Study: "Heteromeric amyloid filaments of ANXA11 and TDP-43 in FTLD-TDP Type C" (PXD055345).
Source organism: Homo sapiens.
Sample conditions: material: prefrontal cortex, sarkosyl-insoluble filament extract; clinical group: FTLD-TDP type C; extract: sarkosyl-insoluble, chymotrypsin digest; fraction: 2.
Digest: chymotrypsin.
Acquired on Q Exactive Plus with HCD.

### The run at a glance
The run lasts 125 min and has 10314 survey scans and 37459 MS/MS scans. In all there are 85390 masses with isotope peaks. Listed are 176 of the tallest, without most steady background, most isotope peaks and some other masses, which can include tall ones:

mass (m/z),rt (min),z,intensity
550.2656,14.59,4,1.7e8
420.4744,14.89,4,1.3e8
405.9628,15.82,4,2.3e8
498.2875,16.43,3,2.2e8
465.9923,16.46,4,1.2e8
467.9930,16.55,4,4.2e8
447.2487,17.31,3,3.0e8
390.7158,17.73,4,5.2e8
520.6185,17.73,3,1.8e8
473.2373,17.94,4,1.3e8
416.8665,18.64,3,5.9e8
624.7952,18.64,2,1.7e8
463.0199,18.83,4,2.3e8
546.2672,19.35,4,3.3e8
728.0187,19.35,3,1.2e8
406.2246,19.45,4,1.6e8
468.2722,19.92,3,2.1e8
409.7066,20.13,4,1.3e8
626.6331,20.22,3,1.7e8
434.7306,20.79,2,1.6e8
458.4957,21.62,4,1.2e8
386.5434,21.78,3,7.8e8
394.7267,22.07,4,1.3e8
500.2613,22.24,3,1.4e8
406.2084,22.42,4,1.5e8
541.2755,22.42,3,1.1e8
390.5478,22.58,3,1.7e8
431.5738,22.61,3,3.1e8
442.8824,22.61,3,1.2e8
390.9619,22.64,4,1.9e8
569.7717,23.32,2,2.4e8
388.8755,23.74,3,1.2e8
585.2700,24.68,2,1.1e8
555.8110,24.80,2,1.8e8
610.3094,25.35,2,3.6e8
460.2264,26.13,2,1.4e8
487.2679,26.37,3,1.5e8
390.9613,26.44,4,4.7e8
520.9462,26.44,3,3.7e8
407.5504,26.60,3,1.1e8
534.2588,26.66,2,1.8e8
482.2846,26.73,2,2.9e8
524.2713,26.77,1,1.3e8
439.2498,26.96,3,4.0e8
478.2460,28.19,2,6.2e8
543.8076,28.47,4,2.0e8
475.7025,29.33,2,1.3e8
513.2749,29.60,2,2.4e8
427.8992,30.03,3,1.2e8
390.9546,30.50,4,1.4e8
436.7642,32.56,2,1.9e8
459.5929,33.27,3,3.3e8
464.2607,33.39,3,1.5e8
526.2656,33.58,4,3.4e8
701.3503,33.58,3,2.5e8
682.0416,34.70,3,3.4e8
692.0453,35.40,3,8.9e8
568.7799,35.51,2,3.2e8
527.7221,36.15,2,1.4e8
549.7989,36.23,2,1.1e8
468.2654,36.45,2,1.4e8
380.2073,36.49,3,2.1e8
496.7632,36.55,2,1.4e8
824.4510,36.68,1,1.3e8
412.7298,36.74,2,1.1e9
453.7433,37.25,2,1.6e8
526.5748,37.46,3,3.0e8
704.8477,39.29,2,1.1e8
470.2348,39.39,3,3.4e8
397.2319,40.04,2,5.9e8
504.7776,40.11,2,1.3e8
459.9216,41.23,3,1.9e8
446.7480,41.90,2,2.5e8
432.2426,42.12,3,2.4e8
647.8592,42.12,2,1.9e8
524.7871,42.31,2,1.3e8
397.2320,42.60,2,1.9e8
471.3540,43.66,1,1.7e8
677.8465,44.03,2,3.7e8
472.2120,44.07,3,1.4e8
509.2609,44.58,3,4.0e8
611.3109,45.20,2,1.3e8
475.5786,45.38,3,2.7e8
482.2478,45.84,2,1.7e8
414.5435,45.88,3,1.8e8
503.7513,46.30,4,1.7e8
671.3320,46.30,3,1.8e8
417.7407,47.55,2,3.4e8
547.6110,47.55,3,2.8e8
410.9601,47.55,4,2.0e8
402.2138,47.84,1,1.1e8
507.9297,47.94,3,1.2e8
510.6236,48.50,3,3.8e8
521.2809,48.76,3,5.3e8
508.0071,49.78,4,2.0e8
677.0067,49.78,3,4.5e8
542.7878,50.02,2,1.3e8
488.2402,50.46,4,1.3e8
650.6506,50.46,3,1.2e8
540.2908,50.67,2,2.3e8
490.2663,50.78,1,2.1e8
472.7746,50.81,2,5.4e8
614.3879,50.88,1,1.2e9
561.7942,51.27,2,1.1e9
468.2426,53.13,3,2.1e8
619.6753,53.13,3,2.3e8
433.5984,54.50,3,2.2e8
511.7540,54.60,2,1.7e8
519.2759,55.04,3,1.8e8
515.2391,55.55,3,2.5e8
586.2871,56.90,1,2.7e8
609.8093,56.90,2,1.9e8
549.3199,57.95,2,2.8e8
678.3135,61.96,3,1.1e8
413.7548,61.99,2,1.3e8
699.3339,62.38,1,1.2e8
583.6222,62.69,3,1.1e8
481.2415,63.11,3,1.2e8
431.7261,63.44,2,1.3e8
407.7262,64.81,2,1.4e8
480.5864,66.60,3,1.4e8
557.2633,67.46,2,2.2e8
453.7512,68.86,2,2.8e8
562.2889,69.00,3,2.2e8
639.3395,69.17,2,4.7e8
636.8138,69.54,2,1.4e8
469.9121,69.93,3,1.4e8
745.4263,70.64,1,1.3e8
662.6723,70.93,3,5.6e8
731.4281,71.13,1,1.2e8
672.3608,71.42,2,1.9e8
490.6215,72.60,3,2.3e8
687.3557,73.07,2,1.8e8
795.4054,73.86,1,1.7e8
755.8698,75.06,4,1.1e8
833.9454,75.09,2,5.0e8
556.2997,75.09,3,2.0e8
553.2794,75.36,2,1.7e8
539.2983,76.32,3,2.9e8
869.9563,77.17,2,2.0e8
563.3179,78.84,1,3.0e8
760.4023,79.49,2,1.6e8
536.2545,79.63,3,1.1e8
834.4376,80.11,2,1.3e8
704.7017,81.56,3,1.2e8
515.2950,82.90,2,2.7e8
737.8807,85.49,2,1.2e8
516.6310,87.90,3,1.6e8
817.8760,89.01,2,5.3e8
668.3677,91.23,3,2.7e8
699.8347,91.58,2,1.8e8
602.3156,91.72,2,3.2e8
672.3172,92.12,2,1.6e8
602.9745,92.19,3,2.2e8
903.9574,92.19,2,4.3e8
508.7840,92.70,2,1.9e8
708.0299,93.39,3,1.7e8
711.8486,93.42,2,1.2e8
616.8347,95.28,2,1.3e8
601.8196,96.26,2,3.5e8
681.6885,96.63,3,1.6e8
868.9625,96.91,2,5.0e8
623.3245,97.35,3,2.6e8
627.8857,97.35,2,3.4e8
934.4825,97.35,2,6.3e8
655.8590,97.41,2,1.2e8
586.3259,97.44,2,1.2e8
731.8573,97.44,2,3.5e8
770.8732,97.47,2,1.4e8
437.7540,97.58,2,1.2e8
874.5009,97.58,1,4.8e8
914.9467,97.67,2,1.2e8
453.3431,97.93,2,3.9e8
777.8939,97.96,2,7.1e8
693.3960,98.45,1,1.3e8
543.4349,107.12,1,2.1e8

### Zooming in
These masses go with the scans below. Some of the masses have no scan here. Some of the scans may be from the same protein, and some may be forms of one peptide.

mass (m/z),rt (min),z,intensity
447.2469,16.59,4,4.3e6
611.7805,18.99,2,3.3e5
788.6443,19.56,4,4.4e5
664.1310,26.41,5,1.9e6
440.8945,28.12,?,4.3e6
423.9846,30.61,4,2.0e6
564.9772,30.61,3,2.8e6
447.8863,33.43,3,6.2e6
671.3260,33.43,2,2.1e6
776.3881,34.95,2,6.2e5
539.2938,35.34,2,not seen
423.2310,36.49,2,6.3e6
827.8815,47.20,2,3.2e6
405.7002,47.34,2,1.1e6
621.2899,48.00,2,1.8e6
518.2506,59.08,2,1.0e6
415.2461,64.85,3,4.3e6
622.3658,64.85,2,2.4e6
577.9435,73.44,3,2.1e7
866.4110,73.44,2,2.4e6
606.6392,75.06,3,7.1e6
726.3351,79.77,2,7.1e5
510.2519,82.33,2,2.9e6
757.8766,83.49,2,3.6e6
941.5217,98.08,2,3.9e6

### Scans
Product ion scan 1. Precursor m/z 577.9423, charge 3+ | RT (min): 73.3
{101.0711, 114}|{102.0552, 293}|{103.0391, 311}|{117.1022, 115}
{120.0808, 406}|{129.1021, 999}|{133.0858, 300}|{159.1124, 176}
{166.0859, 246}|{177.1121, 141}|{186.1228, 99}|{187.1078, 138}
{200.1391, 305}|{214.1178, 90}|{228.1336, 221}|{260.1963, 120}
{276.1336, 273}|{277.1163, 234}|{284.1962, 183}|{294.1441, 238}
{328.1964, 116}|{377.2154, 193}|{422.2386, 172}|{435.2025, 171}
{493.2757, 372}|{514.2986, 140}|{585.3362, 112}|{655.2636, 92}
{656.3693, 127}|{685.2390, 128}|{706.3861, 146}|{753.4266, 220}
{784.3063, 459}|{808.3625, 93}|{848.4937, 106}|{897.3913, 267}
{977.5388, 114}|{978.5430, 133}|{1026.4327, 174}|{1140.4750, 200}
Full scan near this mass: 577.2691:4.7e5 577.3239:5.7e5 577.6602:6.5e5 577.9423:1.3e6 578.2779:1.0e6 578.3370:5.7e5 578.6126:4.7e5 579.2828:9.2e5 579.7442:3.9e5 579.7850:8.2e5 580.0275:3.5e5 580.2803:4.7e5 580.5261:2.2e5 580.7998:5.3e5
What it could be: {"VSTDHDEIENVAKQF": 0.99}
Source protein: N-acylneuraminate cytidylyltransferase (CMAS, Q8NFW8)
What each peak is:
{101.0711, 114} imm. Q|{102.0552, 293} imm. E|{103.0391, 311} none|{117.1022, 115} none
{120.0808, 406} imm. F|{129.1021, 999} none|{133.0858, 300} none|{159.1124, 176} a2
{166.0859, 246} y1|{177.1121, 141} none|{186.1228, 99} none|{187.1078, 138} b2
{200.1391, 305} none|{214.1178, 90} none|{228.1336, 221} none|{260.1963, 120} none
{276.1336, 273} y2-H2O|{277.1163, 234} y2-NH3|{284.1962, 183} none|{294.1441, 238} y2
{328.1964, 116} int. AKQ|{377.2154, 193} none|{422.2386, 172} y3|{435.2025, 171} none
{493.2757, 372} y4|{514.2986, 140} none|{585.3362, 112} none|{655.2636, 92} b6
{656.3693, 127} none|{685.2390, 128} none|{706.3861, 146} y6|{753.4266, 220} none
{784.3063, 459} b7|{808.3625, 93} y14-NH3^2|{848.4937, 106} none|{897.3913, 267} b8
{977.5388, 114} none|{978.5430, 133} none|{1026.4327, 174} b9|{1140.4750, 200} b10

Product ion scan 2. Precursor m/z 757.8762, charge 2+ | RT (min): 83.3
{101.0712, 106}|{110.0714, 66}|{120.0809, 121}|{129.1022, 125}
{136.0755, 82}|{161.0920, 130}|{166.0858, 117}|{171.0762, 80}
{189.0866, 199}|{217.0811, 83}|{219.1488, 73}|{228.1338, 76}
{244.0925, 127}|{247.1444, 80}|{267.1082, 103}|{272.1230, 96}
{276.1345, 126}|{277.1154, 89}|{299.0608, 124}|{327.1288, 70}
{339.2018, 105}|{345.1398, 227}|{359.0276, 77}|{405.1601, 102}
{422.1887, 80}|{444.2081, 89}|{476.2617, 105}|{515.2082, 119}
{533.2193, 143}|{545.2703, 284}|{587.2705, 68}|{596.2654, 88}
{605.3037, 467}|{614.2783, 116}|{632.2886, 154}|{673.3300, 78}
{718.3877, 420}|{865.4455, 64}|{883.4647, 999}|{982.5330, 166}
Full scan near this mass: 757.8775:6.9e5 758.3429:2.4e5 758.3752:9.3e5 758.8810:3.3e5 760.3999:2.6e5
What it could be: {"TSTDQVPIQHELF": 0.99}
Source protein: Polymerase delta-interacting protein 2 (POLDIP2, Q9Y2S7)
What each peak is:
{101.0712, 106} imm. Q|{110.0714, 66} imm. H|{120.0809, 121} imm. F|{129.1022, 125} none
{136.0755, 82} none|{161.0920, 130} a2|{166.0858, 117} y1|{171.0762, 80} b2-H2O
{189.0866, 199} b2|{217.0811, 83} int. TD|{219.1488, 73} none|{228.1338, 76} int. QV
{244.0925, 127} int. DQ|{247.1444, 80} none|{267.1082, 103} int. HE|{272.1230, 96} b3-H2O
{276.1345, 126} none|{277.1154, 89} none|{299.0608, 124} none|{327.1288, 70} int. TDQ-H2O
{339.2018, 105} int. PIQ|{345.1398, 227} int. TDQ|{359.0276, 77} none|{405.1601, 102} b4
{422.1887, 80} none|{444.2081, 89} int. TDQV|{476.2617, 105} int. PIQH|{515.2082, 119} b5-H2O
{533.2193, 143} b5|{545.2703, 284} y4|{587.2705, 68} none|{596.2654, 88} none
{605.3037, 467} int. PIQHE|{614.2783, 116} b6-H2O|{632.2886, 154} b6|{673.3300, 78} y5
{718.3877, 420} int. PIQHEL|{865.4455, 64} none|{883.4647, 999} y7|{982.5330, 166} y8

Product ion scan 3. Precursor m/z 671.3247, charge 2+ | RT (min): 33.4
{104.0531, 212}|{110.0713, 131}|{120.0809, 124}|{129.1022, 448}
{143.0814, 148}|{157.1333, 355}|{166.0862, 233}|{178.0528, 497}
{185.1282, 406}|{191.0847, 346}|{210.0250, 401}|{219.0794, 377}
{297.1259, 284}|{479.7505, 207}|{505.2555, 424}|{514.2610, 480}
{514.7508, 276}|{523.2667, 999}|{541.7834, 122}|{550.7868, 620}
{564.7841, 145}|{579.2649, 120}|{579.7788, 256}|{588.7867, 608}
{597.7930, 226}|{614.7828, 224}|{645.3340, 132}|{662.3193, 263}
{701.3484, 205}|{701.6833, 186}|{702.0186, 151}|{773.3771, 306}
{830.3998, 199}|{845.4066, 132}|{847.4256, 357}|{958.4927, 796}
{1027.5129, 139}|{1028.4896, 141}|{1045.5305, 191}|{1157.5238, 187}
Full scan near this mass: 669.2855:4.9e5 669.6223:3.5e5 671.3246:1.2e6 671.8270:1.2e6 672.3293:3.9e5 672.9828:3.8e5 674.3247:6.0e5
What it could be: {"LAESRSEGKSMF": 0.99}
Source protein: Surfeit locus protein 4 (SURF4, O15260)
What each peak is:
{104.0531, 212} imm. M|{110.0713, 131} none|{120.0809, 124} imm. F|{129.1022, 448} none
{143.0814, 148} none|{157.1333, 355} a2|{166.0862, 233} y1|{178.0528, 497} none
{185.1282, 406} b2|{191.0847, 346} int. SM-CO|{210.0250, 401} none|{219.0794, 377} int. SM
{297.1259, 284} y2|{479.7505, 207} b9^2|{505.2555, 424} none|{514.2610, 480} b10-H2O^2
{514.7508, 276} none|{523.2667, 999} b10^2|{541.7834, 122} none|{550.7868, 620} none
{564.7841, 145} none|{579.2649, 120} y10^2|{579.7788, 256} b11-H2O^2|{588.7867, 608} b11^2
{597.7930, 226} none|{614.7828, 224} y11^2|{645.3340, 132} none|{662.3193, 263} precursor-H2O^2
{701.3484, 205} none|{701.6833, 186} none|{702.0186, 151} none|{773.3771, 306} b7
{830.3998, 199} b8|{845.4066, 132} none|{847.4256, 357} none|{958.4927, 796} b9
{1027.5129, 139} b10-H2O|{1028.4896, 141} y9|{1045.5305, 191} b10|{1157.5238, 187} y10

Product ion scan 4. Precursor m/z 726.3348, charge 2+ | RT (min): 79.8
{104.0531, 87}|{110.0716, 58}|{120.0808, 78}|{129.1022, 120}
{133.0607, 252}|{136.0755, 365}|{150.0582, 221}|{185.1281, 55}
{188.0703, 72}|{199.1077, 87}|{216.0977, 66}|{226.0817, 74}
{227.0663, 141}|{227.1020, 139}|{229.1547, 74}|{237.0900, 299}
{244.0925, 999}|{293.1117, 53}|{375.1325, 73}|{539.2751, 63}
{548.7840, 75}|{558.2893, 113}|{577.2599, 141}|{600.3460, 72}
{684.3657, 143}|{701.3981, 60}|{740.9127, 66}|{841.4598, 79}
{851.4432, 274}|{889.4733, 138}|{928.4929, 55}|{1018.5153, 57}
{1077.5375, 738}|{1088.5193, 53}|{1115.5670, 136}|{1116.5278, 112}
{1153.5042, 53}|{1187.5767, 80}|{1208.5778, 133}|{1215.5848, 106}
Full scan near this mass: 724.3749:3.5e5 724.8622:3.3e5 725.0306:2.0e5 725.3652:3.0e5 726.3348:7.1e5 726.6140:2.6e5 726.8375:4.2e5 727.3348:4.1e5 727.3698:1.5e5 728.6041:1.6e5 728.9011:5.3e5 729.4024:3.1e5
What it could be: {"DQMPEPRYVVSM": 0.99}
Source protein: NADH dehydrogenase [ubiquinone] iron-sulfur protein 7, mitochondrial (NDUFS7, O75251)
What each peak is:
{104.0531, 87} imm. M|{110.0716, 58} none|{120.0808, 78} none|{129.1022, 120} none
{133.0607, 252} none|{136.0755, 365} imm. Y|{150.0582, 221} y1|{185.1281, 55} none
{188.0703, 72} none|{199.1077, 87} int. PE-CO|{216.0977, 66} a2|{226.0817, 74} b2-H2O
{227.0663, 141} b2-NH3|{227.1020, 139} int. PE|{229.1547, 74} none|{237.0900, 299} y2
{244.0925, 999} b2|{293.1117, 53} none|{375.1325, 73} b3|{539.2751, 63} y9^2
{548.7840, 75} none|{558.2893, 113} none|{577.2599, 141} none|{600.3460, 72} none
{684.3657, 143} none|{701.3981, 60} none|{740.9127, 66} none|{841.4598, 79} none
{851.4432, 274} y7|{889.4733, 138} none|{928.4929, 55} none|{1018.5153, 57} none
{1077.5375, 738} y9|{1088.5193, 53} none|{1115.5670, 136} none|{1116.5278, 112} none
{1153.5042, 53} none|{1187.5767, 80} none|{1208.5778, 133} y10|{1215.5848, 106} b10

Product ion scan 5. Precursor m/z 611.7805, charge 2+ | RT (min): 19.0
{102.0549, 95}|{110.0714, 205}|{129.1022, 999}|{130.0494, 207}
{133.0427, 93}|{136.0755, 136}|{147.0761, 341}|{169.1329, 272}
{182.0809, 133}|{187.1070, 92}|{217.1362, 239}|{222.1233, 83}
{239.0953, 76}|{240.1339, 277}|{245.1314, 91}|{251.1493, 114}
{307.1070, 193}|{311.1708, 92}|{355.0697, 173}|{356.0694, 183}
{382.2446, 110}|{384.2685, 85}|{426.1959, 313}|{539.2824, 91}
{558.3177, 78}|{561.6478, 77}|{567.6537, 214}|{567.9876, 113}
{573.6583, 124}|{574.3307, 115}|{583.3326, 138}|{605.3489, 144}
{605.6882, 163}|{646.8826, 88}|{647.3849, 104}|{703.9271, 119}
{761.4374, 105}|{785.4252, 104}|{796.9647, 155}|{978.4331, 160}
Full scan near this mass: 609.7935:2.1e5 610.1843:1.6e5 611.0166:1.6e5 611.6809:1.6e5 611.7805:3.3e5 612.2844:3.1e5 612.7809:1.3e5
What it could be: {"LMEKVNNSC(+57.02)Q": 0.60}
Source protein: N-acylneuraminate cytidylyltransferase (CMAS, Q8NFW8), if the peptide is right
What each peak is:
{102.0549, 95} imm. E|{110.0714, 205} none|{129.1022, 999} none|{130.0494, 207} y1-NH3
{133.0427, 93} imm. C(cam)|{136.0755, 136} none|{147.0761, 341} y1|{169.1329, 272} none
{182.0809, 133} none|{187.1070, 92} none|{217.1362, 239} a2|{222.1233, 83} none
{239.0953, 76} none|{240.1339, 277} none|{245.1314, 91} b2|{251.1493, 114} none
{307.1070, 193} y2|{311.1708, 92} none|{355.0697, 173} none|{356.0694, 183} none
{382.2446, 110} none|{384.2685, 85} none|{426.1959, 313} none|{539.2824, 91} none
{558.3177, 78} none|{561.6478, 77} none|{567.6537, 214} none|{567.9876, 113} none
{573.6583, 124} none|{574.3307, 115} none|{583.3326, 138} b5-H2O|{605.3489, 144} none
{605.6882, 163} none|{646.8826, 88} none|{647.3849, 104} none|{703.9271, 119} none
{761.4374, 105} none|{785.4252, 104} none|{796.9647, 155} none|{978.4331, 160} y8

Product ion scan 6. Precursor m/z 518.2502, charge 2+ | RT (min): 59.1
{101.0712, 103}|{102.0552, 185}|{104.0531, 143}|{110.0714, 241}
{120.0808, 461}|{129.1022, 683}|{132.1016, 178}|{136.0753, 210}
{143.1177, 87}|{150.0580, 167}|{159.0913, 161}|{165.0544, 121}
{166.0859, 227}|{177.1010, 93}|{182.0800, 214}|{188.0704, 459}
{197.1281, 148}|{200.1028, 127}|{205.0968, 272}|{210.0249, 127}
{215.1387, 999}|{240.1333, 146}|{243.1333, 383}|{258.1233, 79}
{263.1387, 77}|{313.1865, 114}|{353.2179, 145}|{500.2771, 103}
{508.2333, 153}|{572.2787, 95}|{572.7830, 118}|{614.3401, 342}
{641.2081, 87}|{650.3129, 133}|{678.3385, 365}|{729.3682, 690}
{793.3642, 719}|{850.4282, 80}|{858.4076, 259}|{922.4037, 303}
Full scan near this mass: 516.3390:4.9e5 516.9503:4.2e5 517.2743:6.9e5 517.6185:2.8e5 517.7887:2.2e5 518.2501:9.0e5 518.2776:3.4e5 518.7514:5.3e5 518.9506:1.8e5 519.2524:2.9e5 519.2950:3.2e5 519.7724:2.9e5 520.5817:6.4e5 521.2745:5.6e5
What it could be: {"LEDGIRM(+15.99)W": 0.99}
Source protein: Surfeit locus protein 4 (SURF4, O15260)
What each peak is:
{101.0712, 103} none|{102.0552, 185} imm. E|{104.0531, 143} imm. M|{110.0714, 241} none
{120.0808, 461} none|{129.1022, 683} none|{132.1016, 178} none|{136.0753, 210} none
{143.1177, 87} none|{150.0580, 167} none|{159.0913, 161} imm. W|{165.0544, 121} none
{166.0859, 227} none|{177.1010, 93} none|{182.0800, 214} none|{188.0704, 459} none
{197.1281, 148} none|{200.1028, 127} none|{205.0968, 272} y1|{210.0249, 127} none
{215.1387, 999} a2|{240.1333, 146} none|{243.1333, 383} b2|{258.1233, 79} none
{263.1387, 77} none|{313.1865, 114} none|{353.2179, 145} none|{500.2771, 103} none
{508.2333, 153} y3|{572.2787, 95} none|{572.7830, 118} none|{614.3401, 342} y5-CH4SO
{641.2081, 87} none|{650.3129, 133} none|{678.3385, 365} y5|{729.3682, 690} y6-CH4SO
{793.3642, 719} y6|{850.4282, 80} none|{858.4076, 259} y7-CH4SO|{922.4037, 303} y7

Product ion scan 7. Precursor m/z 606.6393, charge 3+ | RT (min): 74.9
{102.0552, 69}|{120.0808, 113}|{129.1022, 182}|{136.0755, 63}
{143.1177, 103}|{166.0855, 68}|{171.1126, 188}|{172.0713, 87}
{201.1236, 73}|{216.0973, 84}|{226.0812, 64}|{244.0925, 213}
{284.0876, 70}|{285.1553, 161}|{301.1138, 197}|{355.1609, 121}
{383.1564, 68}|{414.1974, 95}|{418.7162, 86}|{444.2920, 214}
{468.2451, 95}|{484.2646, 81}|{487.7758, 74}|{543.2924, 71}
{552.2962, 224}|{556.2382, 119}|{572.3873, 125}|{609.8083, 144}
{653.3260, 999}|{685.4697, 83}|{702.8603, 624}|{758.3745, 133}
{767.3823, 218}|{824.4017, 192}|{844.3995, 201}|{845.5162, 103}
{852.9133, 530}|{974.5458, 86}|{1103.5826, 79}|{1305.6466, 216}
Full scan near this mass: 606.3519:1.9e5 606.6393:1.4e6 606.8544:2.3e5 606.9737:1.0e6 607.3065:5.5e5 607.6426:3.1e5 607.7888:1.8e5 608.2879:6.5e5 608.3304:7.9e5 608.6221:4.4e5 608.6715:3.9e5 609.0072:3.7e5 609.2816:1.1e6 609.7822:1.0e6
What it could be: {"LGNEVSDEEC(+57.02)LKRVGL": 0.99}
Source protein: N-acylneuraminate cytidylyltransferase (CMAS, Q8NFW8)
What each peak is:
{102.0552, 69} imm. E|{120.0808, 113} none|{129.1022, 182} none|{136.0755, 63} none
{143.1177, 103} a2|{166.0855, 68} none|{171.1126, 188} b2|{172.0713, 87} int. GN
{201.1236, 73} none|{216.0973, 84} int. NE-CO|{226.0812, 64} int. NE-H2O|{244.0925, 213} int. NE
{284.0876, 70} none|{285.1553, 161} b3|{301.1138, 197} int. GNE|{355.1609, 121} none
{383.1564, 68} none|{414.1974, 95} b4|{418.7162, 86} none|{444.2920, 214} y4
{468.2451, 95} none|{484.2646, 81} none|{487.7758, 74} y8^2|{543.2924, 71} y9-H2O^2
{552.2962, 224} y9^2|{556.2382, 119} none|{572.3873, 125} y5|{609.8083, 144} y10^2
{653.3260, 999} y11^2|{685.4697, 83} y6|{702.8603, 624} y12^2|{758.3745, 133} y13-H2O^2
{767.3823, 218} y13^2|{824.4017, 192} y14^2|{844.3995, 201} y15-NH3^2|{845.5162, 103} none
{852.9133, 530} y15^2|{974.5458, 86} y8|{1103.5826, 79} y9|{1305.6466, 216} y11

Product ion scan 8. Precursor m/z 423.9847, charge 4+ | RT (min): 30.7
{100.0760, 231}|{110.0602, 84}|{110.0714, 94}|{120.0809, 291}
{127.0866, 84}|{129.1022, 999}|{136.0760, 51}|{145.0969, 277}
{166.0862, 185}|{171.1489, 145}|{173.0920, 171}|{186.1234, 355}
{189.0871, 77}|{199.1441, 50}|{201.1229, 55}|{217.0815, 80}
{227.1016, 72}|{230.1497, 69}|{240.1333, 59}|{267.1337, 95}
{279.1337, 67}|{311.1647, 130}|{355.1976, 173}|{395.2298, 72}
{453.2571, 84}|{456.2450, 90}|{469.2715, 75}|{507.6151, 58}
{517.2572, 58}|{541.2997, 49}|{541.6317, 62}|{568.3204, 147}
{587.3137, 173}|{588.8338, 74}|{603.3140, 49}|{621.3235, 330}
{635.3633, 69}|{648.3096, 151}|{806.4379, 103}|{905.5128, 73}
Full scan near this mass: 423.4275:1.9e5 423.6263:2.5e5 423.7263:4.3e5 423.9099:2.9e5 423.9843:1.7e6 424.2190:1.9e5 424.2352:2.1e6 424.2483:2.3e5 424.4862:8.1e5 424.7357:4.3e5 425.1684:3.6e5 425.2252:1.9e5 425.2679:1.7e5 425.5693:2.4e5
What it could be: {"ATDTKATVVGKPEKTF": 0.99}
Source protein: Haloacid dehalogenase-like hydrolase domain-containing protein 2 (HDHD2, Q9H0R4)
What each peak is:
{100.0760, 231} none|{110.0602, 84} none|{110.0714, 94} none|{120.0809, 291} imm. F
{127.0866, 84} none|{129.1022, 999} none|{136.0760, 51} none|{145.0969, 277} a2
{166.0862, 185} y1|{171.1489, 145} none|{173.0920, 171} b2|{186.1234, 355} none
{189.0871, 77} none|{199.1441, 50} none|{201.1229, 55} none|{217.0815, 80} none
{227.1016, 72} none|{230.1497, 69} none|{240.1333, 59} none|{267.1337, 95} y2
{279.1337, 67} none|{311.1647, 130} y5^2|{355.1976, 173} int. KPE|{395.2298, 72} y3
{453.2571, 84} y8^2|{456.2450, 90} int. PEKT|{469.2715, 75} y13^3|{507.6151, 58} y14^3
{517.2572, 58} b5|{541.2997, 49} y15^3|{541.6317, 62} y15^3 iso1|{568.3204, 147} none
{587.3137, 173} none|{588.8338, 74} y11^2|{603.3140, 49} y5-H2O|{621.3235, 330} y5
{635.3633, 69} none|{648.3096, 151} none|{806.4379, 103} y7|{905.5128, 73} y8

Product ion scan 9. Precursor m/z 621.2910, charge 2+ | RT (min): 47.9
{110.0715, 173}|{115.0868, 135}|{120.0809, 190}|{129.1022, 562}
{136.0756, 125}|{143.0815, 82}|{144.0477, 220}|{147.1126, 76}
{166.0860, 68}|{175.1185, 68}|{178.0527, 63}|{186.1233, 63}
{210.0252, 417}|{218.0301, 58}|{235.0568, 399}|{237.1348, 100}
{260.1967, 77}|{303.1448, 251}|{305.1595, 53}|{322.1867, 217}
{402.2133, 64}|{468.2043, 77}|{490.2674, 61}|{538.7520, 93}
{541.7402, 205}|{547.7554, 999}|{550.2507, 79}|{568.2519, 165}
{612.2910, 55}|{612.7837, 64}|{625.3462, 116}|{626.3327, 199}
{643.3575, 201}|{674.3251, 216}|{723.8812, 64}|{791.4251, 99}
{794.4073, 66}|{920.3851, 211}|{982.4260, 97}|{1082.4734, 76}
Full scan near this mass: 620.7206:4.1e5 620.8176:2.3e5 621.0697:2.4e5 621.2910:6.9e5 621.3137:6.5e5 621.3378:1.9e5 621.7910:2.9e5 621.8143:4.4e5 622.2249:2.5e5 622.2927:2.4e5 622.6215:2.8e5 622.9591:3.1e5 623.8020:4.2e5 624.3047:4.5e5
What it could be: {"AAPRYDMDRF": 0.85}
Source protein: NADH dehydrogenase [ubiquinone] iron-sulfur protein 7, mitochondrial (NDUFS7, O75251)
What each peak is:
{110.0715, 173} none|{115.0868, 135} a2|{120.0809, 190} imm. F|{129.1022, 562} none
{136.0756, 125} imm. Y|{143.0815, 82} b2|{144.0477, 220} none|{147.1126, 76} none
{166.0860, 68} y1|{175.1185, 68} none|{178.0527, 63} none|{186.1233, 63} none
{210.0252, 417} none|{218.0301, 58} none|{235.0568, 399} none|{237.1348, 100} none
{260.1967, 77} none|{303.1448, 251} none|{305.1595, 53} y2-NH3|{322.1867, 217} y2
{402.2133, 64} none|{468.2043, 77} none|{490.2674, 61} none|{538.7520, 93} b9^2
{541.7402, 205} y8-NH3^2|{547.7554, 999} none|{550.2507, 79} y8^2|{568.2519, 165} y4
{612.2910, 55} precursor-H2O^2|{612.7837, 64} precursor-NH3^2|{625.3462, 116} none|{626.3327, 199} none
{643.3575, 201} none|{674.3251, 216} b6|{723.8812, 64} none|{791.4251, 99} none
{794.4073, 66} none|{920.3851, 211} b8|{982.4260, 97} none|{1082.4734, 76} y8-NH3

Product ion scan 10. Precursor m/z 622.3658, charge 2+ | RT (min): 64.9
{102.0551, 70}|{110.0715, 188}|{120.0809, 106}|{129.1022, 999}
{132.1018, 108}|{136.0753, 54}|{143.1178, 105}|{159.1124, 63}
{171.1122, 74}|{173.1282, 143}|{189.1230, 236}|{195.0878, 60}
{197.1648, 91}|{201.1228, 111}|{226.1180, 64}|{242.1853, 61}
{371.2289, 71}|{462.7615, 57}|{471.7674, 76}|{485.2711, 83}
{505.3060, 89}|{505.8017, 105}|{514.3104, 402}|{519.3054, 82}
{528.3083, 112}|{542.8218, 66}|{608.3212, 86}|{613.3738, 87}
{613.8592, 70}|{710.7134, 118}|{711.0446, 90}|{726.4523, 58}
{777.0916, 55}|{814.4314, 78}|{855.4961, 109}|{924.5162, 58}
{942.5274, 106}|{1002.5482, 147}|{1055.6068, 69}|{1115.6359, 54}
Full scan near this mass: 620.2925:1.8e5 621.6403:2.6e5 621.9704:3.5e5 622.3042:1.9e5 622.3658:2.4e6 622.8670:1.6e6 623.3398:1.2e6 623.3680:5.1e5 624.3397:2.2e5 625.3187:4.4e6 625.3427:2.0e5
What it could be: {"KIENKIESIGL": 0.99}
Source protein: PRA1 family protein 2 (PRAF2, O60831)
What each peak is:
{102.0551, 70} imm. E|{110.0715, 188} none|{120.0809, 106} none|{129.1022, 999} none
{132.1018, 108} y1|{136.0753, 54} none|{143.1178, 105} none|{159.1124, 63} none
{171.1122, 74} y2-H2O|{173.1282, 143} none|{189.1230, 236} y2|{195.0878, 60} none
{197.1648, 91} none|{201.1228, 111} none|{226.1180, 64} none|{242.1853, 61} b2
{371.2289, 71} b3|{462.7615, 57} b8-H2O^2|{471.7674, 76} b8^2|{485.2711, 83} b4
{505.3060, 89} none|{505.8017, 105} none|{514.3104, 402} none|{519.3054, 82} b9-H2O^2
{528.3083, 112} b9^2|{542.8218, 66} none|{608.3212, 86} none|{613.3738, 87} b5
{613.8592, 70} precursor-NH3^2|{710.7134, 118} none|{711.0446, 90} none|{726.4523, 58} b6
{777.0916, 55} none|{814.4314, 78} none|{855.4961, 109} b7|{924.5162, 58} b8-H2O
{942.5274, 106} b8|{1002.5482, 147} y9|{1055.6068, 69} b9|{1115.6359, 54} y10

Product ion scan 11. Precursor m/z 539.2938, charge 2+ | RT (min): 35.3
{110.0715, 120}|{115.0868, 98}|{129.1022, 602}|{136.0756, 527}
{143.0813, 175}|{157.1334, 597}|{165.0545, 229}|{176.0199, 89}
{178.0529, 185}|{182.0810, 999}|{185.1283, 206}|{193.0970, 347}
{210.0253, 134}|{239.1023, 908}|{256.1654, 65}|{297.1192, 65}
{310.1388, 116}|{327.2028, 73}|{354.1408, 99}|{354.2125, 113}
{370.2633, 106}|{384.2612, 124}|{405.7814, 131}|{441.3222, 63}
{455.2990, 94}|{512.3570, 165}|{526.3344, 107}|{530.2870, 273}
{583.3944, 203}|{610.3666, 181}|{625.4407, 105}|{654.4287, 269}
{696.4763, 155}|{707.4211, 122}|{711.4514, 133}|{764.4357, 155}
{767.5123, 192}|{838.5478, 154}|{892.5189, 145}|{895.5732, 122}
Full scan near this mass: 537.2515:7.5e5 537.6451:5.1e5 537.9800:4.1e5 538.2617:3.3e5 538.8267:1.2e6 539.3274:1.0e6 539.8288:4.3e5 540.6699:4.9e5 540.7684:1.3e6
What it could be: {"QGGAGPPGPRAL": 0.90}
Source protein: Ubiquitin carboxyl-terminal hydrolase 35 (USP35, Q9P2H5)
What each peak is:
{110.0715, 120} none|{115.0868, 98} none|{129.1022, 602} none|{136.0756, 527} none
{143.0813, 175} none|{157.1334, 597} none|{165.0545, 229} none|{176.0199, 89} none
{178.0529, 185} none|{182.0810, 999} none|{185.1283, 206} y2-H2O|{193.0970, 347} none
{210.0253, 134} none|{239.1023, 908} none|{256.1654, 65} none|{297.1192, 65} b4-NH3
{310.1388, 116} none|{327.2028, 73} none|{354.1408, 99} b5-NH3|{354.2125, 113} y7^2
{370.2633, 106} none|{384.2612, 124} none|{405.7814, 131} none|{441.3222, 63} none
{455.2990, 94} none|{512.3570, 165} none|{526.3344, 107} none|{530.2870, 273} precursor-H2O^2
{583.3944, 203} none|{610.3666, 181} y6|{625.4407, 105} none|{654.4287, 269} none
{696.4763, 155} none|{707.4211, 122} y7|{711.4514, 133} none|{764.4357, 155} y8
{767.5123, 192} none|{838.5478, 154} none|{892.5189, 145} none|{895.5732, 122} none

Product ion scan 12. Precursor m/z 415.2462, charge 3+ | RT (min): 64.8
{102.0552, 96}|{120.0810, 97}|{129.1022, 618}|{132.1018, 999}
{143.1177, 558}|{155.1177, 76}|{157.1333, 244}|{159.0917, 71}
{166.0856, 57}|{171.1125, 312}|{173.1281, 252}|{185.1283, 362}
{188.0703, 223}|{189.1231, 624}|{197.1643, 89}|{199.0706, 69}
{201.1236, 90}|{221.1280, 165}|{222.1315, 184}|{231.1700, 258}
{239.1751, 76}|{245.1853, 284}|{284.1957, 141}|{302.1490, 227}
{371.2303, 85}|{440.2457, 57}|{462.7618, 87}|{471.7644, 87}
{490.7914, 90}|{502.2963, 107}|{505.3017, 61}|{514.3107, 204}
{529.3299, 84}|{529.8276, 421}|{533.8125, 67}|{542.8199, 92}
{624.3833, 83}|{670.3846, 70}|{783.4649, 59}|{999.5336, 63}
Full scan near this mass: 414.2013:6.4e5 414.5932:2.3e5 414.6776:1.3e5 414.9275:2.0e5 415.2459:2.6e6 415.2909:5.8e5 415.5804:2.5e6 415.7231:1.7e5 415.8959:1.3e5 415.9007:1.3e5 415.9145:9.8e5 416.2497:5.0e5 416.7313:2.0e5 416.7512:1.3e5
Same neutral mass as scan 10, at another charge and at about the same time. Recurring here: scan 10's b3, b8^2, y1 and y2.
What it could be: {"KIENKIESIGL": 0.90}
Source protein: PRA1 family protein 2 (PRAF2, O60831)
What each peak is:
{102.0552, 96} imm. E|{120.0810, 97} none|{129.1022, 618} none|{132.1018, 999} y1
{143.1177, 558} none|{155.1177, 76} none|{157.1333, 244} none|{159.0917, 71} none
{166.0856, 57} none|{171.1125, 312} y2-H2O|{173.1281, 252} none|{185.1283, 362} none
{188.0703, 223} none|{189.1231, 624} y2|{197.1643, 89} none|{199.0706, 69} none
{201.1236, 90} none|{221.1280, 165} none|{222.1315, 184} none|{231.1700, 258} none
{239.1751, 76} none|{245.1853, 284} none|{284.1957, 141} y3-H2O|{302.1490, 227} none
{371.2303, 85} b3|{440.2457, 57} none|{462.7618, 87} b8-H2O^2|{471.7644, 87} b8^2
{490.7914, 90} none|{502.2963, 107} none|{505.3017, 61} none|{514.3107, 204} none
{529.3299, 84} none|{529.8276, 421} none|{533.8125, 67} none|{542.8199, 92} none
{624.3833, 83} none|{670.3846, 70} none|{783.4649, 59} none|{999.5336, 63} none

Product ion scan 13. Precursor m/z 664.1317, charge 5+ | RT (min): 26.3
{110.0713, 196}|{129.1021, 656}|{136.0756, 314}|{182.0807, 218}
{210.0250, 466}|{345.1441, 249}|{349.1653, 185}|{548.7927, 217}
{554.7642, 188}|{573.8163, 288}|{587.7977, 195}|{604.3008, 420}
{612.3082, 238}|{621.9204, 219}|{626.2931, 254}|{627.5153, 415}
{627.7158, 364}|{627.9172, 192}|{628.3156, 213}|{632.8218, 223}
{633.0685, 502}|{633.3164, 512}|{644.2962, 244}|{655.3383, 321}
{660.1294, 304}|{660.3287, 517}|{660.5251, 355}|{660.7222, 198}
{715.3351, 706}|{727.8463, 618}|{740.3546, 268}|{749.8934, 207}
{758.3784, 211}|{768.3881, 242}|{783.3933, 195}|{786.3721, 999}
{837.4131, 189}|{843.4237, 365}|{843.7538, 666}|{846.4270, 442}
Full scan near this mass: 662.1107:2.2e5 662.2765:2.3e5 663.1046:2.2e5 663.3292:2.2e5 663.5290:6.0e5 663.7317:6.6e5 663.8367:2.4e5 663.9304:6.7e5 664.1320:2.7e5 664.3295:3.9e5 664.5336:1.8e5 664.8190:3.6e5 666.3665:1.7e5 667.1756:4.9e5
What it could be: {"DRDVASAAPEKAENPAGHGSKEVKGKTHTYY with an M+3 precursor": 0.90}
Source protein: Polymerase delta-interacting protein 2 (POLDIP2, Q9Y2S7)
What each peak is:
{110.0713, 196} imm. H|{129.1021, 656} none|{136.0756, 314} imm. Y|{182.0807, 218} y1
{210.0250, 466} none|{345.1441, 249} y2|{349.1653, 185} b7-H2O^2|{548.7927, 217} y9^2
{554.7642, 188} none|{573.8163, 288} none|{587.7977, 195} none|{604.3008, 420} none
{612.3082, 238} none|{621.9204, 219} none|{626.2931, 254} b6-H2O|{627.5153, 415} none
{627.7158, 364} none|{627.9172, 192} none|{628.3156, 213} none|{632.8218, 223} none
{633.0685, 502} none|{633.3164, 512} none|{644.2962, 244} b6|{655.3383, 321} none
{660.1294, 304} precursor-NH3^5|{660.3287, 517} precursor-NH3^5 iso1|{660.5251, 355} precursor-NH3^5 iso2|{660.7222, 198} precursor-NH3^5 iso3
{715.3351, 706} b7|{727.8463, 618} b14^2|{740.3546, 268} none|{749.8934, 207} none
{758.3784, 211} a8|{768.3881, 242} none|{783.3933, 195} none|{786.3721, 999} b8
{837.4131, 189} none|{843.4237, 365} y23^3|{843.7538, 666} y23^3 iso1|{846.4270, 442} y15^2

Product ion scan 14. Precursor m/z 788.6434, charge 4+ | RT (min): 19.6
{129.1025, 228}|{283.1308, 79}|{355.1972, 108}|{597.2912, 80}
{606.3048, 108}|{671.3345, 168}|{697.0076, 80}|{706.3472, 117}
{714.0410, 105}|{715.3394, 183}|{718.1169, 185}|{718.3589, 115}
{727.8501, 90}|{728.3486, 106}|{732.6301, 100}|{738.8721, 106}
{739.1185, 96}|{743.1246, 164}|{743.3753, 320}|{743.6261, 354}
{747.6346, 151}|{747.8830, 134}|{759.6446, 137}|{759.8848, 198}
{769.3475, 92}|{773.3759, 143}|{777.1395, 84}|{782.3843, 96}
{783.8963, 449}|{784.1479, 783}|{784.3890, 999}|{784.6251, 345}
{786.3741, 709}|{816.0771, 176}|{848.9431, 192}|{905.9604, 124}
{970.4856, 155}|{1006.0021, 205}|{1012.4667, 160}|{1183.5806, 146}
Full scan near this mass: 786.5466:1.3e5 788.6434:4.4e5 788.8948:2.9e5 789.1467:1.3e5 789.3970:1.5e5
What it could be: {"DRDVASAAPEKAENPAGHGSKEVKGKTHTY with an M+1 precursor": 0.90}
Source protein: Polymerase delta-interacting protein 2 (POLDIP2, Q9Y2S7)
What each peak is:
{129.1025, 228} none|{283.1308, 79} y2|{355.1972, 108} int. PEK|{597.2912, 80} b12-H2O^2
{606.3048, 108} b12^2|{671.3345, 168} none|{697.0076, 80} b21^3|{706.3472, 117} y6
{714.0410, 105} none|{715.3394, 183} b7|{718.1169, 185} none|{718.3589, 115} none
{727.8501, 90} b14^2|{728.3486, 106} b14^2 iso1|{732.6301, 100} none|{738.8721, 106} none
{739.1185, 96} none|{743.1246, 164} none|{743.3753, 320} none|{743.6261, 354} none
{747.6346, 151} none|{747.8830, 134} none|{759.6446, 137} none|{759.8848, 198} none
{769.3475, 92} b8-NH3|{773.3759, 143} none|{777.1395, 84} none|{782.3843, 96} none
{783.8963, 449} precursor-H2O^4|{784.1479, 783} precursor-NH3^4|{784.3890, 999} none|{784.6251, 345} none
{786.3741, 709} b8|{816.0771, 176} none|{848.9431, 192} y16^2|{905.9604, 124} y17^2
{970.4856, 155} y18^2|{1006.0021, 205} y19^2|{1012.4667, 160} b10|{1183.5806, 146} none

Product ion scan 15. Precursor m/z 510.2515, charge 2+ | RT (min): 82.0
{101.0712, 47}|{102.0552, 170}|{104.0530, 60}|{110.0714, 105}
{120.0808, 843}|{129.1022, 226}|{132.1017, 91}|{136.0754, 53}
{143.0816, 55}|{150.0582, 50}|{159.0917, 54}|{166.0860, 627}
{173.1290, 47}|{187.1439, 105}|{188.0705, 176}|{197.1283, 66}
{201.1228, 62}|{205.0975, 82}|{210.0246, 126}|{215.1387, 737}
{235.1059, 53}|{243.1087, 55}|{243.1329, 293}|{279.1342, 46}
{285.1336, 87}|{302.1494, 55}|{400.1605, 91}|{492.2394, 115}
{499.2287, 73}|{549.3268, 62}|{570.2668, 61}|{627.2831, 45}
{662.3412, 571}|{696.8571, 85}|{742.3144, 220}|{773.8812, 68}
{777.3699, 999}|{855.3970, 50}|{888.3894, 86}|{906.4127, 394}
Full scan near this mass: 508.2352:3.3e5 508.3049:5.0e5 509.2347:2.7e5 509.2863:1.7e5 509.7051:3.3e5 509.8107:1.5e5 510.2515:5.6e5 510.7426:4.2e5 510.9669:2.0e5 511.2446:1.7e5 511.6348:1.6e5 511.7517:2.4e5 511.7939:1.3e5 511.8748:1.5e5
Compared with scan 6, this peptide measures about 16.00 Da lighter. The peaks in common include that scan's b2 and y1. Shifted by that mass: scan 6's y3 to 492.2394, y5 to 662.3412, y6 to 777.3699, y7 to 906.4127.
What it could be: {"LEDGIRMW": 0.99}
Source protein: Surfeit locus protein 4 (SURF4, O15260)
What each peak is:
{101.0712, 47} none|{102.0552, 170} imm. E|{104.0530, 60} imm. M|{110.0714, 105} none
{120.0808, 843} none|{129.1022, 226} none|{132.1017, 91} none|{136.0754, 53} none
{143.0816, 55} none|{150.0582, 50} none|{159.0917, 54} imm. W|{166.0860, 627} none
{173.1290, 47} none|{187.1439, 105} none|{188.0705, 176} none|{197.1283, 66} none
{201.1228, 62} none|{205.0975, 82} y1|{210.0246, 126} none|{215.1387, 737} a2
{235.1059, 53} none|{243.1087, 55} none|{243.1329, 293} b2|{279.1342, 46} none
{285.1336, 87} none|{302.1494, 55} none|{400.1605, 91} none|{492.2394, 115} y3
{499.2287, 73} none|{549.3268, 62} none|{570.2668, 61} none|{627.2831, 45} none
{662.3412, 571} y5|{696.8571, 85} none|{742.3144, 220} none|{773.8812, 68} none
{777.3699, 999} y6|{855.3970, 50} none|{888.3894, 86} y7-H2O|{906.4127, 394} y7

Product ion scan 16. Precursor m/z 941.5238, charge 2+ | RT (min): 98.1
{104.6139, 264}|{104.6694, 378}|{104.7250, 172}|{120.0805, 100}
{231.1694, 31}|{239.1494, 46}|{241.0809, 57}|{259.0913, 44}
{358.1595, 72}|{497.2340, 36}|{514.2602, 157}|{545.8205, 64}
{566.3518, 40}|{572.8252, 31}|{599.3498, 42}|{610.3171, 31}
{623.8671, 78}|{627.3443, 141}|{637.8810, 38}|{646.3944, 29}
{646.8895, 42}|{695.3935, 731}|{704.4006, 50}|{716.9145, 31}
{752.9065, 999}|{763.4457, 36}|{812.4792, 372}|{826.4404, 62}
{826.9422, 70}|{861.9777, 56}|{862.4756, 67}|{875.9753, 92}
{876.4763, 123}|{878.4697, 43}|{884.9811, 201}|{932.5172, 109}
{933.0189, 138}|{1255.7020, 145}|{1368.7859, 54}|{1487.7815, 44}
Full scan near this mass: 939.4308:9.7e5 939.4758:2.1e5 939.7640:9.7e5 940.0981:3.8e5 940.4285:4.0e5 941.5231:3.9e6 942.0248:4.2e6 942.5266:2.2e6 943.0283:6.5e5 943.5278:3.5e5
What it could be: {"(+42.01)-SEVRLPPLRALDDFVL": 0.99}
Source protein: PRA1 family protein 2 (PRAF2, O60831)
What each peak is:
{104.6139, 264} none|{104.6694, 378} none|{104.7250, 172} none|{120.0805, 100} imm. F
{231.1694, 31} y2|{239.1494, 46} none|{241.0809, 57} b2-H2O|{259.0913, 44} b2
{358.1595, 72} b3|{497.2340, 36} b4-NH3|{514.2602, 157} b4|{545.8205, 64} b9^2
{566.3518, 40} none|{572.8252, 31} b10-NH3^2|{599.3498, 42} a5|{610.3171, 31} b5-NH3
{623.8671, 78} none|{627.3443, 141} b5|{637.8810, 38} b11^2|{646.3944, 29} none
{646.8895, 42} none|{695.3935, 731} b12^2|{704.4006, 50} none|{716.9145, 31} none
{752.9065, 999} b13^2|{763.4457, 36} none|{812.4792, 372} y14^2|{826.4404, 62} b14^2
{826.9422, 70} b14^2 iso1|{861.9777, 56} none|{862.4756, 67} none|{875.9753, 92} b15^2
{876.4763, 123} b15^2 iso1|{878.4697, 43} none|{884.9811, 201} none|{932.5172, 109} precursor-H2O^2
{933.0189, 138} precursor-H2O^2 iso1|{1255.7020, 145} y11|{1368.7859, 54} y12|{1487.7815, 44} b13-NH3

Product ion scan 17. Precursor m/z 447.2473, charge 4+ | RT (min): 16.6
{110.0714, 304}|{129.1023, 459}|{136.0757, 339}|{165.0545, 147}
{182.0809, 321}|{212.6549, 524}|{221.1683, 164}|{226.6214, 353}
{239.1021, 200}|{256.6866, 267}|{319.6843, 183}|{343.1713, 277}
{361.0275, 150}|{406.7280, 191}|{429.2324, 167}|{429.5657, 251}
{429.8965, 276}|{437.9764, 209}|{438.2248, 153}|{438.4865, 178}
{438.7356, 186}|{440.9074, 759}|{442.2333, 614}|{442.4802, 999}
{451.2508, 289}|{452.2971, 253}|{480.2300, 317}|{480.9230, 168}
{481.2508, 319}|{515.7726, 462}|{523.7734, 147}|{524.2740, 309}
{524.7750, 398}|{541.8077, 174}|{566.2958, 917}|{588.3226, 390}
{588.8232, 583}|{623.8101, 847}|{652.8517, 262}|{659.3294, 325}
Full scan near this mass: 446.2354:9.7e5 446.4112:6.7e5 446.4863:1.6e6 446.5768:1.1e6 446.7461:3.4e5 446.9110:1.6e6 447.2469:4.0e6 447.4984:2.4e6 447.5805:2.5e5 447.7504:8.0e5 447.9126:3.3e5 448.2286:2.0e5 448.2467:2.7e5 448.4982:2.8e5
What it could be: not identified

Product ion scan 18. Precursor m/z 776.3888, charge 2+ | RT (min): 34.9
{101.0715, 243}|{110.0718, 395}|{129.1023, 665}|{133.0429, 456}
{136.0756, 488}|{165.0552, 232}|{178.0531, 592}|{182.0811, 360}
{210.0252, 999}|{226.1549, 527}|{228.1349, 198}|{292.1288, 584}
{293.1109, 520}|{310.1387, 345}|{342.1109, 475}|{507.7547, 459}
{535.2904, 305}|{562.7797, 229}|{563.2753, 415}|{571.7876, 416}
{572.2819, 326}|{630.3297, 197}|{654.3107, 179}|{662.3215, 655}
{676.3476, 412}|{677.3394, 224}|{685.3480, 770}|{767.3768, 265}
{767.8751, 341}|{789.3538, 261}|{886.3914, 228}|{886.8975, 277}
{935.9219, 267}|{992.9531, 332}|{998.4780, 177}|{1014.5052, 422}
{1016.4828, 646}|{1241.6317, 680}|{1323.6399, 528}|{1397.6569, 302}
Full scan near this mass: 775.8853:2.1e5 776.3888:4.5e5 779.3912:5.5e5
What it could be: {"AGVPTMRESSPKQY with an M+1 precursor": 0.90}
Source protein: Surfeit locus protein 4 (SURF4, O15260)
What each peak is:
{101.0715, 243} a2|{110.0718, 395} none|{129.1023, 665} none|{133.0429, 456} none
{136.0756, 488} imm. Y|{165.0552, 232} none|{178.0531, 592} none|{182.0811, 360} y1
{210.0252, 999} none|{226.1549, 527} int. PK|{228.1349, 198} b3|{292.1288, 584} y2-H2O
{293.1109, 520} y2-NH3|{310.1387, 345} y2|{342.1109, 475} none|{507.7547, 459} none
{535.2904, 305} y4|{562.7797, 229} none|{563.2753, 415} y9^2|{571.7876, 416} none
{572.2819, 326} none|{630.3297, 197} none|{654.3107, 179} none|{662.3215, 655} y11^2
{676.3476, 412} b13-H2O^2|{677.3394, 224} none|{685.3480, 770} b13^2|{767.3768, 265} precursor-NH3^2
{767.8751, 341} precursor-NH3^2 iso1|{789.3538, 261} none|{886.3914, 228} none|{886.8975, 277} none
{935.9219, 267} none|{992.9531, 332} none|{998.4780, 177} b10-H2O|{1014.5052, 422} none
{1016.4828, 646} b10|{1241.6317, 680} b12|{1323.6399, 528} y11|{1397.6569, 302} none

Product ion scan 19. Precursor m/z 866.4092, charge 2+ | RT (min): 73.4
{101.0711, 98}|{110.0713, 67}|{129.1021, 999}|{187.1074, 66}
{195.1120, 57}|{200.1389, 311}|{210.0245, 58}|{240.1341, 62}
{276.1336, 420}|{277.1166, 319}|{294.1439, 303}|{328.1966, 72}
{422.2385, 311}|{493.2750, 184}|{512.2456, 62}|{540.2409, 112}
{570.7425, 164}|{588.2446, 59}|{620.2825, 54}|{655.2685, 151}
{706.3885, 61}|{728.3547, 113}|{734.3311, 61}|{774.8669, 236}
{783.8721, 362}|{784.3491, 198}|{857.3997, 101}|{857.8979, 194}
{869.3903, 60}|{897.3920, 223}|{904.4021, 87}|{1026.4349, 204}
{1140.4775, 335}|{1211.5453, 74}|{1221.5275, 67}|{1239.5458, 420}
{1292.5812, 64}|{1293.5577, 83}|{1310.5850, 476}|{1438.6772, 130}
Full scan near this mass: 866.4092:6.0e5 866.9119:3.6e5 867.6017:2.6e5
Same neutral mass as scan 1, at another charge and at about the same time. Shared peaks include that scan's b6, b8, b9, b10, y2, y3, y4 and y6.
What it could be: {"VSTDHDEIENVAKQF": 0.99}
Source protein: N-acylneuraminate cytidylyltransferase (CMAS, Q8NFW8)
What each peak is:
{101.0711, 98} imm. Q|{110.0713, 67} imm. H|{129.1021, 999} none|{187.1074, 66} b2
{195.1120, 57} none|{200.1389, 311} int. AK|{210.0245, 58} none|{240.1341, 62} none
{276.1336, 420} y2-H2O|{277.1166, 319} y2-NH3|{294.1439, 303} y2|{328.1966, 72} int. AKQ
{422.2385, 311} y3|{493.2750, 184} y4|{512.2456, 62} a5|{540.2409, 112} b5
{570.7425, 164} b10^2|{588.2446, 59} none|{620.2825, 54} b11^2|{655.2685, 151} b6
{706.3885, 61} y6|{728.3547, 113} none|{734.3311, 61} none|{774.8669, 236} b14-H2O^2
{783.8721, 362} b14^2|{784.3491, 198} none|{857.3997, 101} precursor-H2O^2|{857.8979, 194} precursor-NH3^2
{869.3903, 60} none|{897.3920, 223} b8|{904.4021, 87} none|{1026.4349, 204} b9
{1140.4775, 335} b10|{1211.5453, 74} a11|{1221.5275, 67} b11-H2O|{1239.5458, 420} b11
{1292.5812, 64} b12-H2O|{1293.5577, 83} b12-NH3|{1310.5850, 476} b12|{1438.6772, 130} b13

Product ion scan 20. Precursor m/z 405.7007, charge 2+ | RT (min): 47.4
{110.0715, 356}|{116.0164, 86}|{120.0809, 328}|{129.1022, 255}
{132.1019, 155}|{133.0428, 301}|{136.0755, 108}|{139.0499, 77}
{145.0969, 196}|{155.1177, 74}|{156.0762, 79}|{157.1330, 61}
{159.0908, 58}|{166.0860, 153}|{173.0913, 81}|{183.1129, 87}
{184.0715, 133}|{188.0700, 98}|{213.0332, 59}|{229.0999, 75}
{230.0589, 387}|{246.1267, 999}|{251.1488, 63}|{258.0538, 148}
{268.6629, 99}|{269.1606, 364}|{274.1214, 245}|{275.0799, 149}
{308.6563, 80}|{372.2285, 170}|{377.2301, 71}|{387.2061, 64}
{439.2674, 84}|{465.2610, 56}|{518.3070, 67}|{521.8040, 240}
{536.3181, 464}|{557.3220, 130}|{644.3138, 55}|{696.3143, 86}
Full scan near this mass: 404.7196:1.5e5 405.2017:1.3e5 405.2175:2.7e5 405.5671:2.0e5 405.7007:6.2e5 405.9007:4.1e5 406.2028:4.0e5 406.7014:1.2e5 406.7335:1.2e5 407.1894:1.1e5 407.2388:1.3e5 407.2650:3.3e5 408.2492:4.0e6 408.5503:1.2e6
What it could be: {"C(+57.02)NPGIHL": 0.99}
Source protein: Zinc finger CCCH-type antiviral protein 1 (ZC3HAV1, Q7Z2W4)
What each peak is:
{110.0715, 356} imm. H|{116.0164, 86} none|{120.0809, 328} none|{129.1022, 255} none
{132.1019, 155} y1|{133.0428, 301} a1|{136.0755, 108} none|{139.0499, 77} none
{145.0969, 196} none|{155.1177, 74} none|{156.0762, 79} none|{157.1330, 61} none
{159.0908, 58} none|{166.0860, 153} none|{173.0913, 81} none|{183.1129, 87} none
{184.0715, 133} none|{188.0700, 98} none|{213.0332, 59} none|{229.0999, 75} none
{230.0589, 387} none|{246.1267, 999} none|{251.1488, 63} y2-H2O|{258.0538, 148} b2-NH3
{268.6629, 99} y5^2|{269.1606, 364} y2|{274.1214, 245} none|{275.0799, 149} b2
{308.6563, 80} none|{372.2285, 170} none|{377.2301, 71} none|{387.2061, 64} none
{439.2674, 84} y4|{465.2610, 56} none|{518.3070, 67} none|{521.8040, 240} none
{536.3181, 464} y5|{557.3220, 130} none|{644.3138, 55} none|{696.3143, 86} none

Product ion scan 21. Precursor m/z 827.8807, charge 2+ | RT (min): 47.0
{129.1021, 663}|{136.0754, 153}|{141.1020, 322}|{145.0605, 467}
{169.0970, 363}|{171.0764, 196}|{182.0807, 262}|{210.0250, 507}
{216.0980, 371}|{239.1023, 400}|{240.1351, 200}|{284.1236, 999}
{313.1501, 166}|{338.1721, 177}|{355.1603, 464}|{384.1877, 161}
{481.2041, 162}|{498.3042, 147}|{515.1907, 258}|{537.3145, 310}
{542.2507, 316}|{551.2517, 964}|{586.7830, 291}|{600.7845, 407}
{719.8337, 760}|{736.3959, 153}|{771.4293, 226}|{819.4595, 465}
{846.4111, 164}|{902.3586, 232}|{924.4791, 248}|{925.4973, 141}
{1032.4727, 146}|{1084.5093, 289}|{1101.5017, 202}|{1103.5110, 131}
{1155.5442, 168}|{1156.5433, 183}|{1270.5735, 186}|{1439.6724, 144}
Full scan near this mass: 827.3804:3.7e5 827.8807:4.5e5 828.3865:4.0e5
What it could be: {"SGAPADAC(+57.02)STAQKAVGY with an M+1 precursor": 0.99}
Source protein: N-acylneuraminate cytidylyltransferase (CMAS, Q8NFW8)
What each peak is:
{129.1021, 663} none|{136.0754, 153} imm. Y|{141.1020, 322} none|{145.0605, 467} b2
{169.0970, 363} none|{171.0764, 196} none|{182.0807, 262} y1|{210.0250, 507} none
{216.0980, 371} b3|{239.1023, 400} y2|{240.1351, 200} int. APA|{284.1236, 999} int. PAD
{313.1501, 166} b4|{338.1721, 177} y3|{355.1603, 464} int. APAD|{384.1877, 161} b5
{481.2041, 162} b6-H2O|{498.3042, 147} none|{515.1907, 258} int. PADAC(+57.02)|{537.3145, 310} none
{542.2507, 316} none|{551.2517, 964} none|{586.7830, 291} none|{600.7845, 407} none
{719.8337, 760} y14^2|{736.3959, 153} y7|{771.4293, 226} none|{819.4595, 465} none
{846.4111, 164} none|{902.3586, 232} none|{924.4791, 248} y9|{925.4973, 141} none
{1032.4727, 146} none|{1084.5093, 289} y10|{1101.5017, 202} none|{1103.5110, 131} none
{1155.5442, 168} y11|{1156.5433, 183} y11 iso1|{1270.5735, 186} y12|{1439.6724, 144} none

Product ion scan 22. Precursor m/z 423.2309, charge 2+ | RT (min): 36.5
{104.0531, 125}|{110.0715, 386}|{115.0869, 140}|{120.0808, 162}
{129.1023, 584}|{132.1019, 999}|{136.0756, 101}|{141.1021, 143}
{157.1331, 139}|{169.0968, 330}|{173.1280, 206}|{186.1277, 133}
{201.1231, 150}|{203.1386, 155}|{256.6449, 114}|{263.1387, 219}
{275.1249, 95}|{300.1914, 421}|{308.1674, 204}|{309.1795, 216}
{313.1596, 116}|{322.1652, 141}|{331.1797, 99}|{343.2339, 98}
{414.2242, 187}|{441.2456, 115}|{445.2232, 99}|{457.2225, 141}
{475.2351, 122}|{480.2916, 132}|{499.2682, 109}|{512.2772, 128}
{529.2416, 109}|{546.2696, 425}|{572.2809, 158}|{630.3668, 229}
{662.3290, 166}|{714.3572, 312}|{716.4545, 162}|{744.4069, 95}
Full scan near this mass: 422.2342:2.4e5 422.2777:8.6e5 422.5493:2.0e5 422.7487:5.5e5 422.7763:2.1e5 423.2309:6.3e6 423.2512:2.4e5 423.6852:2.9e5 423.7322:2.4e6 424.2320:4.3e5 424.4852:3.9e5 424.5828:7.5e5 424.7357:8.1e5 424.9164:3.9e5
What it could be: {"TNKMAPAL": 0.99}
Source protein: NADH dehydrogenase [ubiquinone] iron-sulfur protein 7, mitochondrial (NDUFS7, O75251)
What each peak is:
{104.0531, 125} imm. M|{110.0715, 386} none|{115.0869, 140} none|{120.0808, 162} none
{129.1023, 584} none|{132.1019, 999} y1|{136.0756, 101} none|{141.1021, 143} int. AP-CO
{157.1331, 139} none|{169.0968, 330} int. AP|{173.1280, 206} none|{186.1277, 133} none
{201.1231, 150} none|{203.1386, 155} y2|{256.6449, 114} none|{263.1387, 219} none
{275.1249, 95} none|{300.1914, 421} y3|{308.1674, 204} none|{309.1795, 216} none
{313.1596, 116} b6-H2O^2|{322.1652, 141} b6^2|{331.1797, 99} int. KMA|{343.2339, 98} none
{414.2242, 187} precursor-H2O^2|{441.2456, 115} none|{445.2232, 99} int. NKMA|{457.2225, 141} b4-H2O
{475.2351, 122} b4|{480.2916, 132} none|{499.2682, 109} none|{512.2772, 128} none
{529.2416, 109} b5-NH3|{546.2696, 425} b5|{572.2809, 158} none|{630.3668, 229} y6
{662.3290, 166} none|{714.3572, 312} b7|{716.4545, 162} none|{744.4069, 95} y7

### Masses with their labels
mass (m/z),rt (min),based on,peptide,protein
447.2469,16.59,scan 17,unassigned,-
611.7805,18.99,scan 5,LMEKVNNSC(+57.02)Q (uncertain),"CMAS, if the peptide is right"
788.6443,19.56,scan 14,DRDVASAAPEKAENPAGHGSKEVKGKTHTY with an M+1 precursor,POLDIP2
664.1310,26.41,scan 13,DRDVASAAPEKAENPAGHGSKEVKGKTHTYY with an M+3 precursor,POLDIP2
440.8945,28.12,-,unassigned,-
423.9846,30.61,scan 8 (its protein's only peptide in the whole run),ATDTKATVVGKPEKTF,HDHD2 (rests on one peptide)
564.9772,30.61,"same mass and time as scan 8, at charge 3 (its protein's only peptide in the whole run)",ATDTKATVVGKPEKTF,HDHD2 (rests on one peptide)
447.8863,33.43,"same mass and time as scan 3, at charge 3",LAESRSEGKSMF,SURF4
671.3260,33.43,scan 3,LAESRSEGKSMF,SURF4
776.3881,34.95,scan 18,AGVPTMRESSPKQY with an M+1 precursor,SURF4
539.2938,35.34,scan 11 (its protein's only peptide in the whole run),QGGAGPPGPRAL,USP35 (rests on one peptide)
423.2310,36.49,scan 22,TNKMAPAL,NDUFS7
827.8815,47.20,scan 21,SGAPADAC(+57.02)STAQKAVGY with an M+1 precursor,CMAS
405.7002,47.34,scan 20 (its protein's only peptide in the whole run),C(+57.02)NPGIHL,ZC3HAV1 (rests on one peptide)
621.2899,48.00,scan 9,AAPRYDMDRF,NDUFS7
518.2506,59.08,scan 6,LEDGIRM(+15.99)W,SURF4
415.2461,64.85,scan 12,KIENKIESIGL,PRAF2
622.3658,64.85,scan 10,KIENKIESIGL,PRAF2
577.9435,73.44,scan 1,VSTDHDEIENVAKQF,CMAS
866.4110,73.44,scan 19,VSTDHDEIENVAKQF,CMAS
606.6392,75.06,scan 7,LGNEVSDEEC(+57.02)LKRVGL,CMAS
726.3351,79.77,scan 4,DQMPEPRYVVSM,NDUFS7
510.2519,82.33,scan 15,LEDGIRMW,SURF4
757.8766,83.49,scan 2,TSTDQVPIQHELF,POLDIP2
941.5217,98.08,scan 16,(+42.01)-SEVRLPPLRALDDFVL,PRAF2

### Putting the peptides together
- Scans 1, 7, 19 and 21: 3 peptides of N-acylneuraminate cytidylyltransferase (CMAS, Q8NFW8). These scans cover residues 90-104 and 371-403 of its 434 residues. Scan 5 may belong here too.
- Scans 2, 13 and 14: 3 peptides of Polymerase delta-interacting protein 2 (POLDIP2, Q9Y2S7). These scans cover residues 104-134 and 185-197 of its 368 residues.
- Scans 3, 6, 15 and 18: 3 peptides of Surfeit locus protein 4 (SURF4, O15260). These scans cover residues 38-45 and 131-156 of its 269 residues.
- Scans 4, 9 and 22: 3 peptides of NADH dehydrogenase [ubiquinone] iron-sulfur protein 7, mitochondrial (NDUFS7, O75251). These scans cover residues 97-106, 127-134 and 139-150 of its 213 residues.
- Scans 10, 12 and 16: 2 peptides of PRA1 family protein 2 (PRAF2, O60831). These scans cover residues 2-17 and 148-158 of its 178 residues.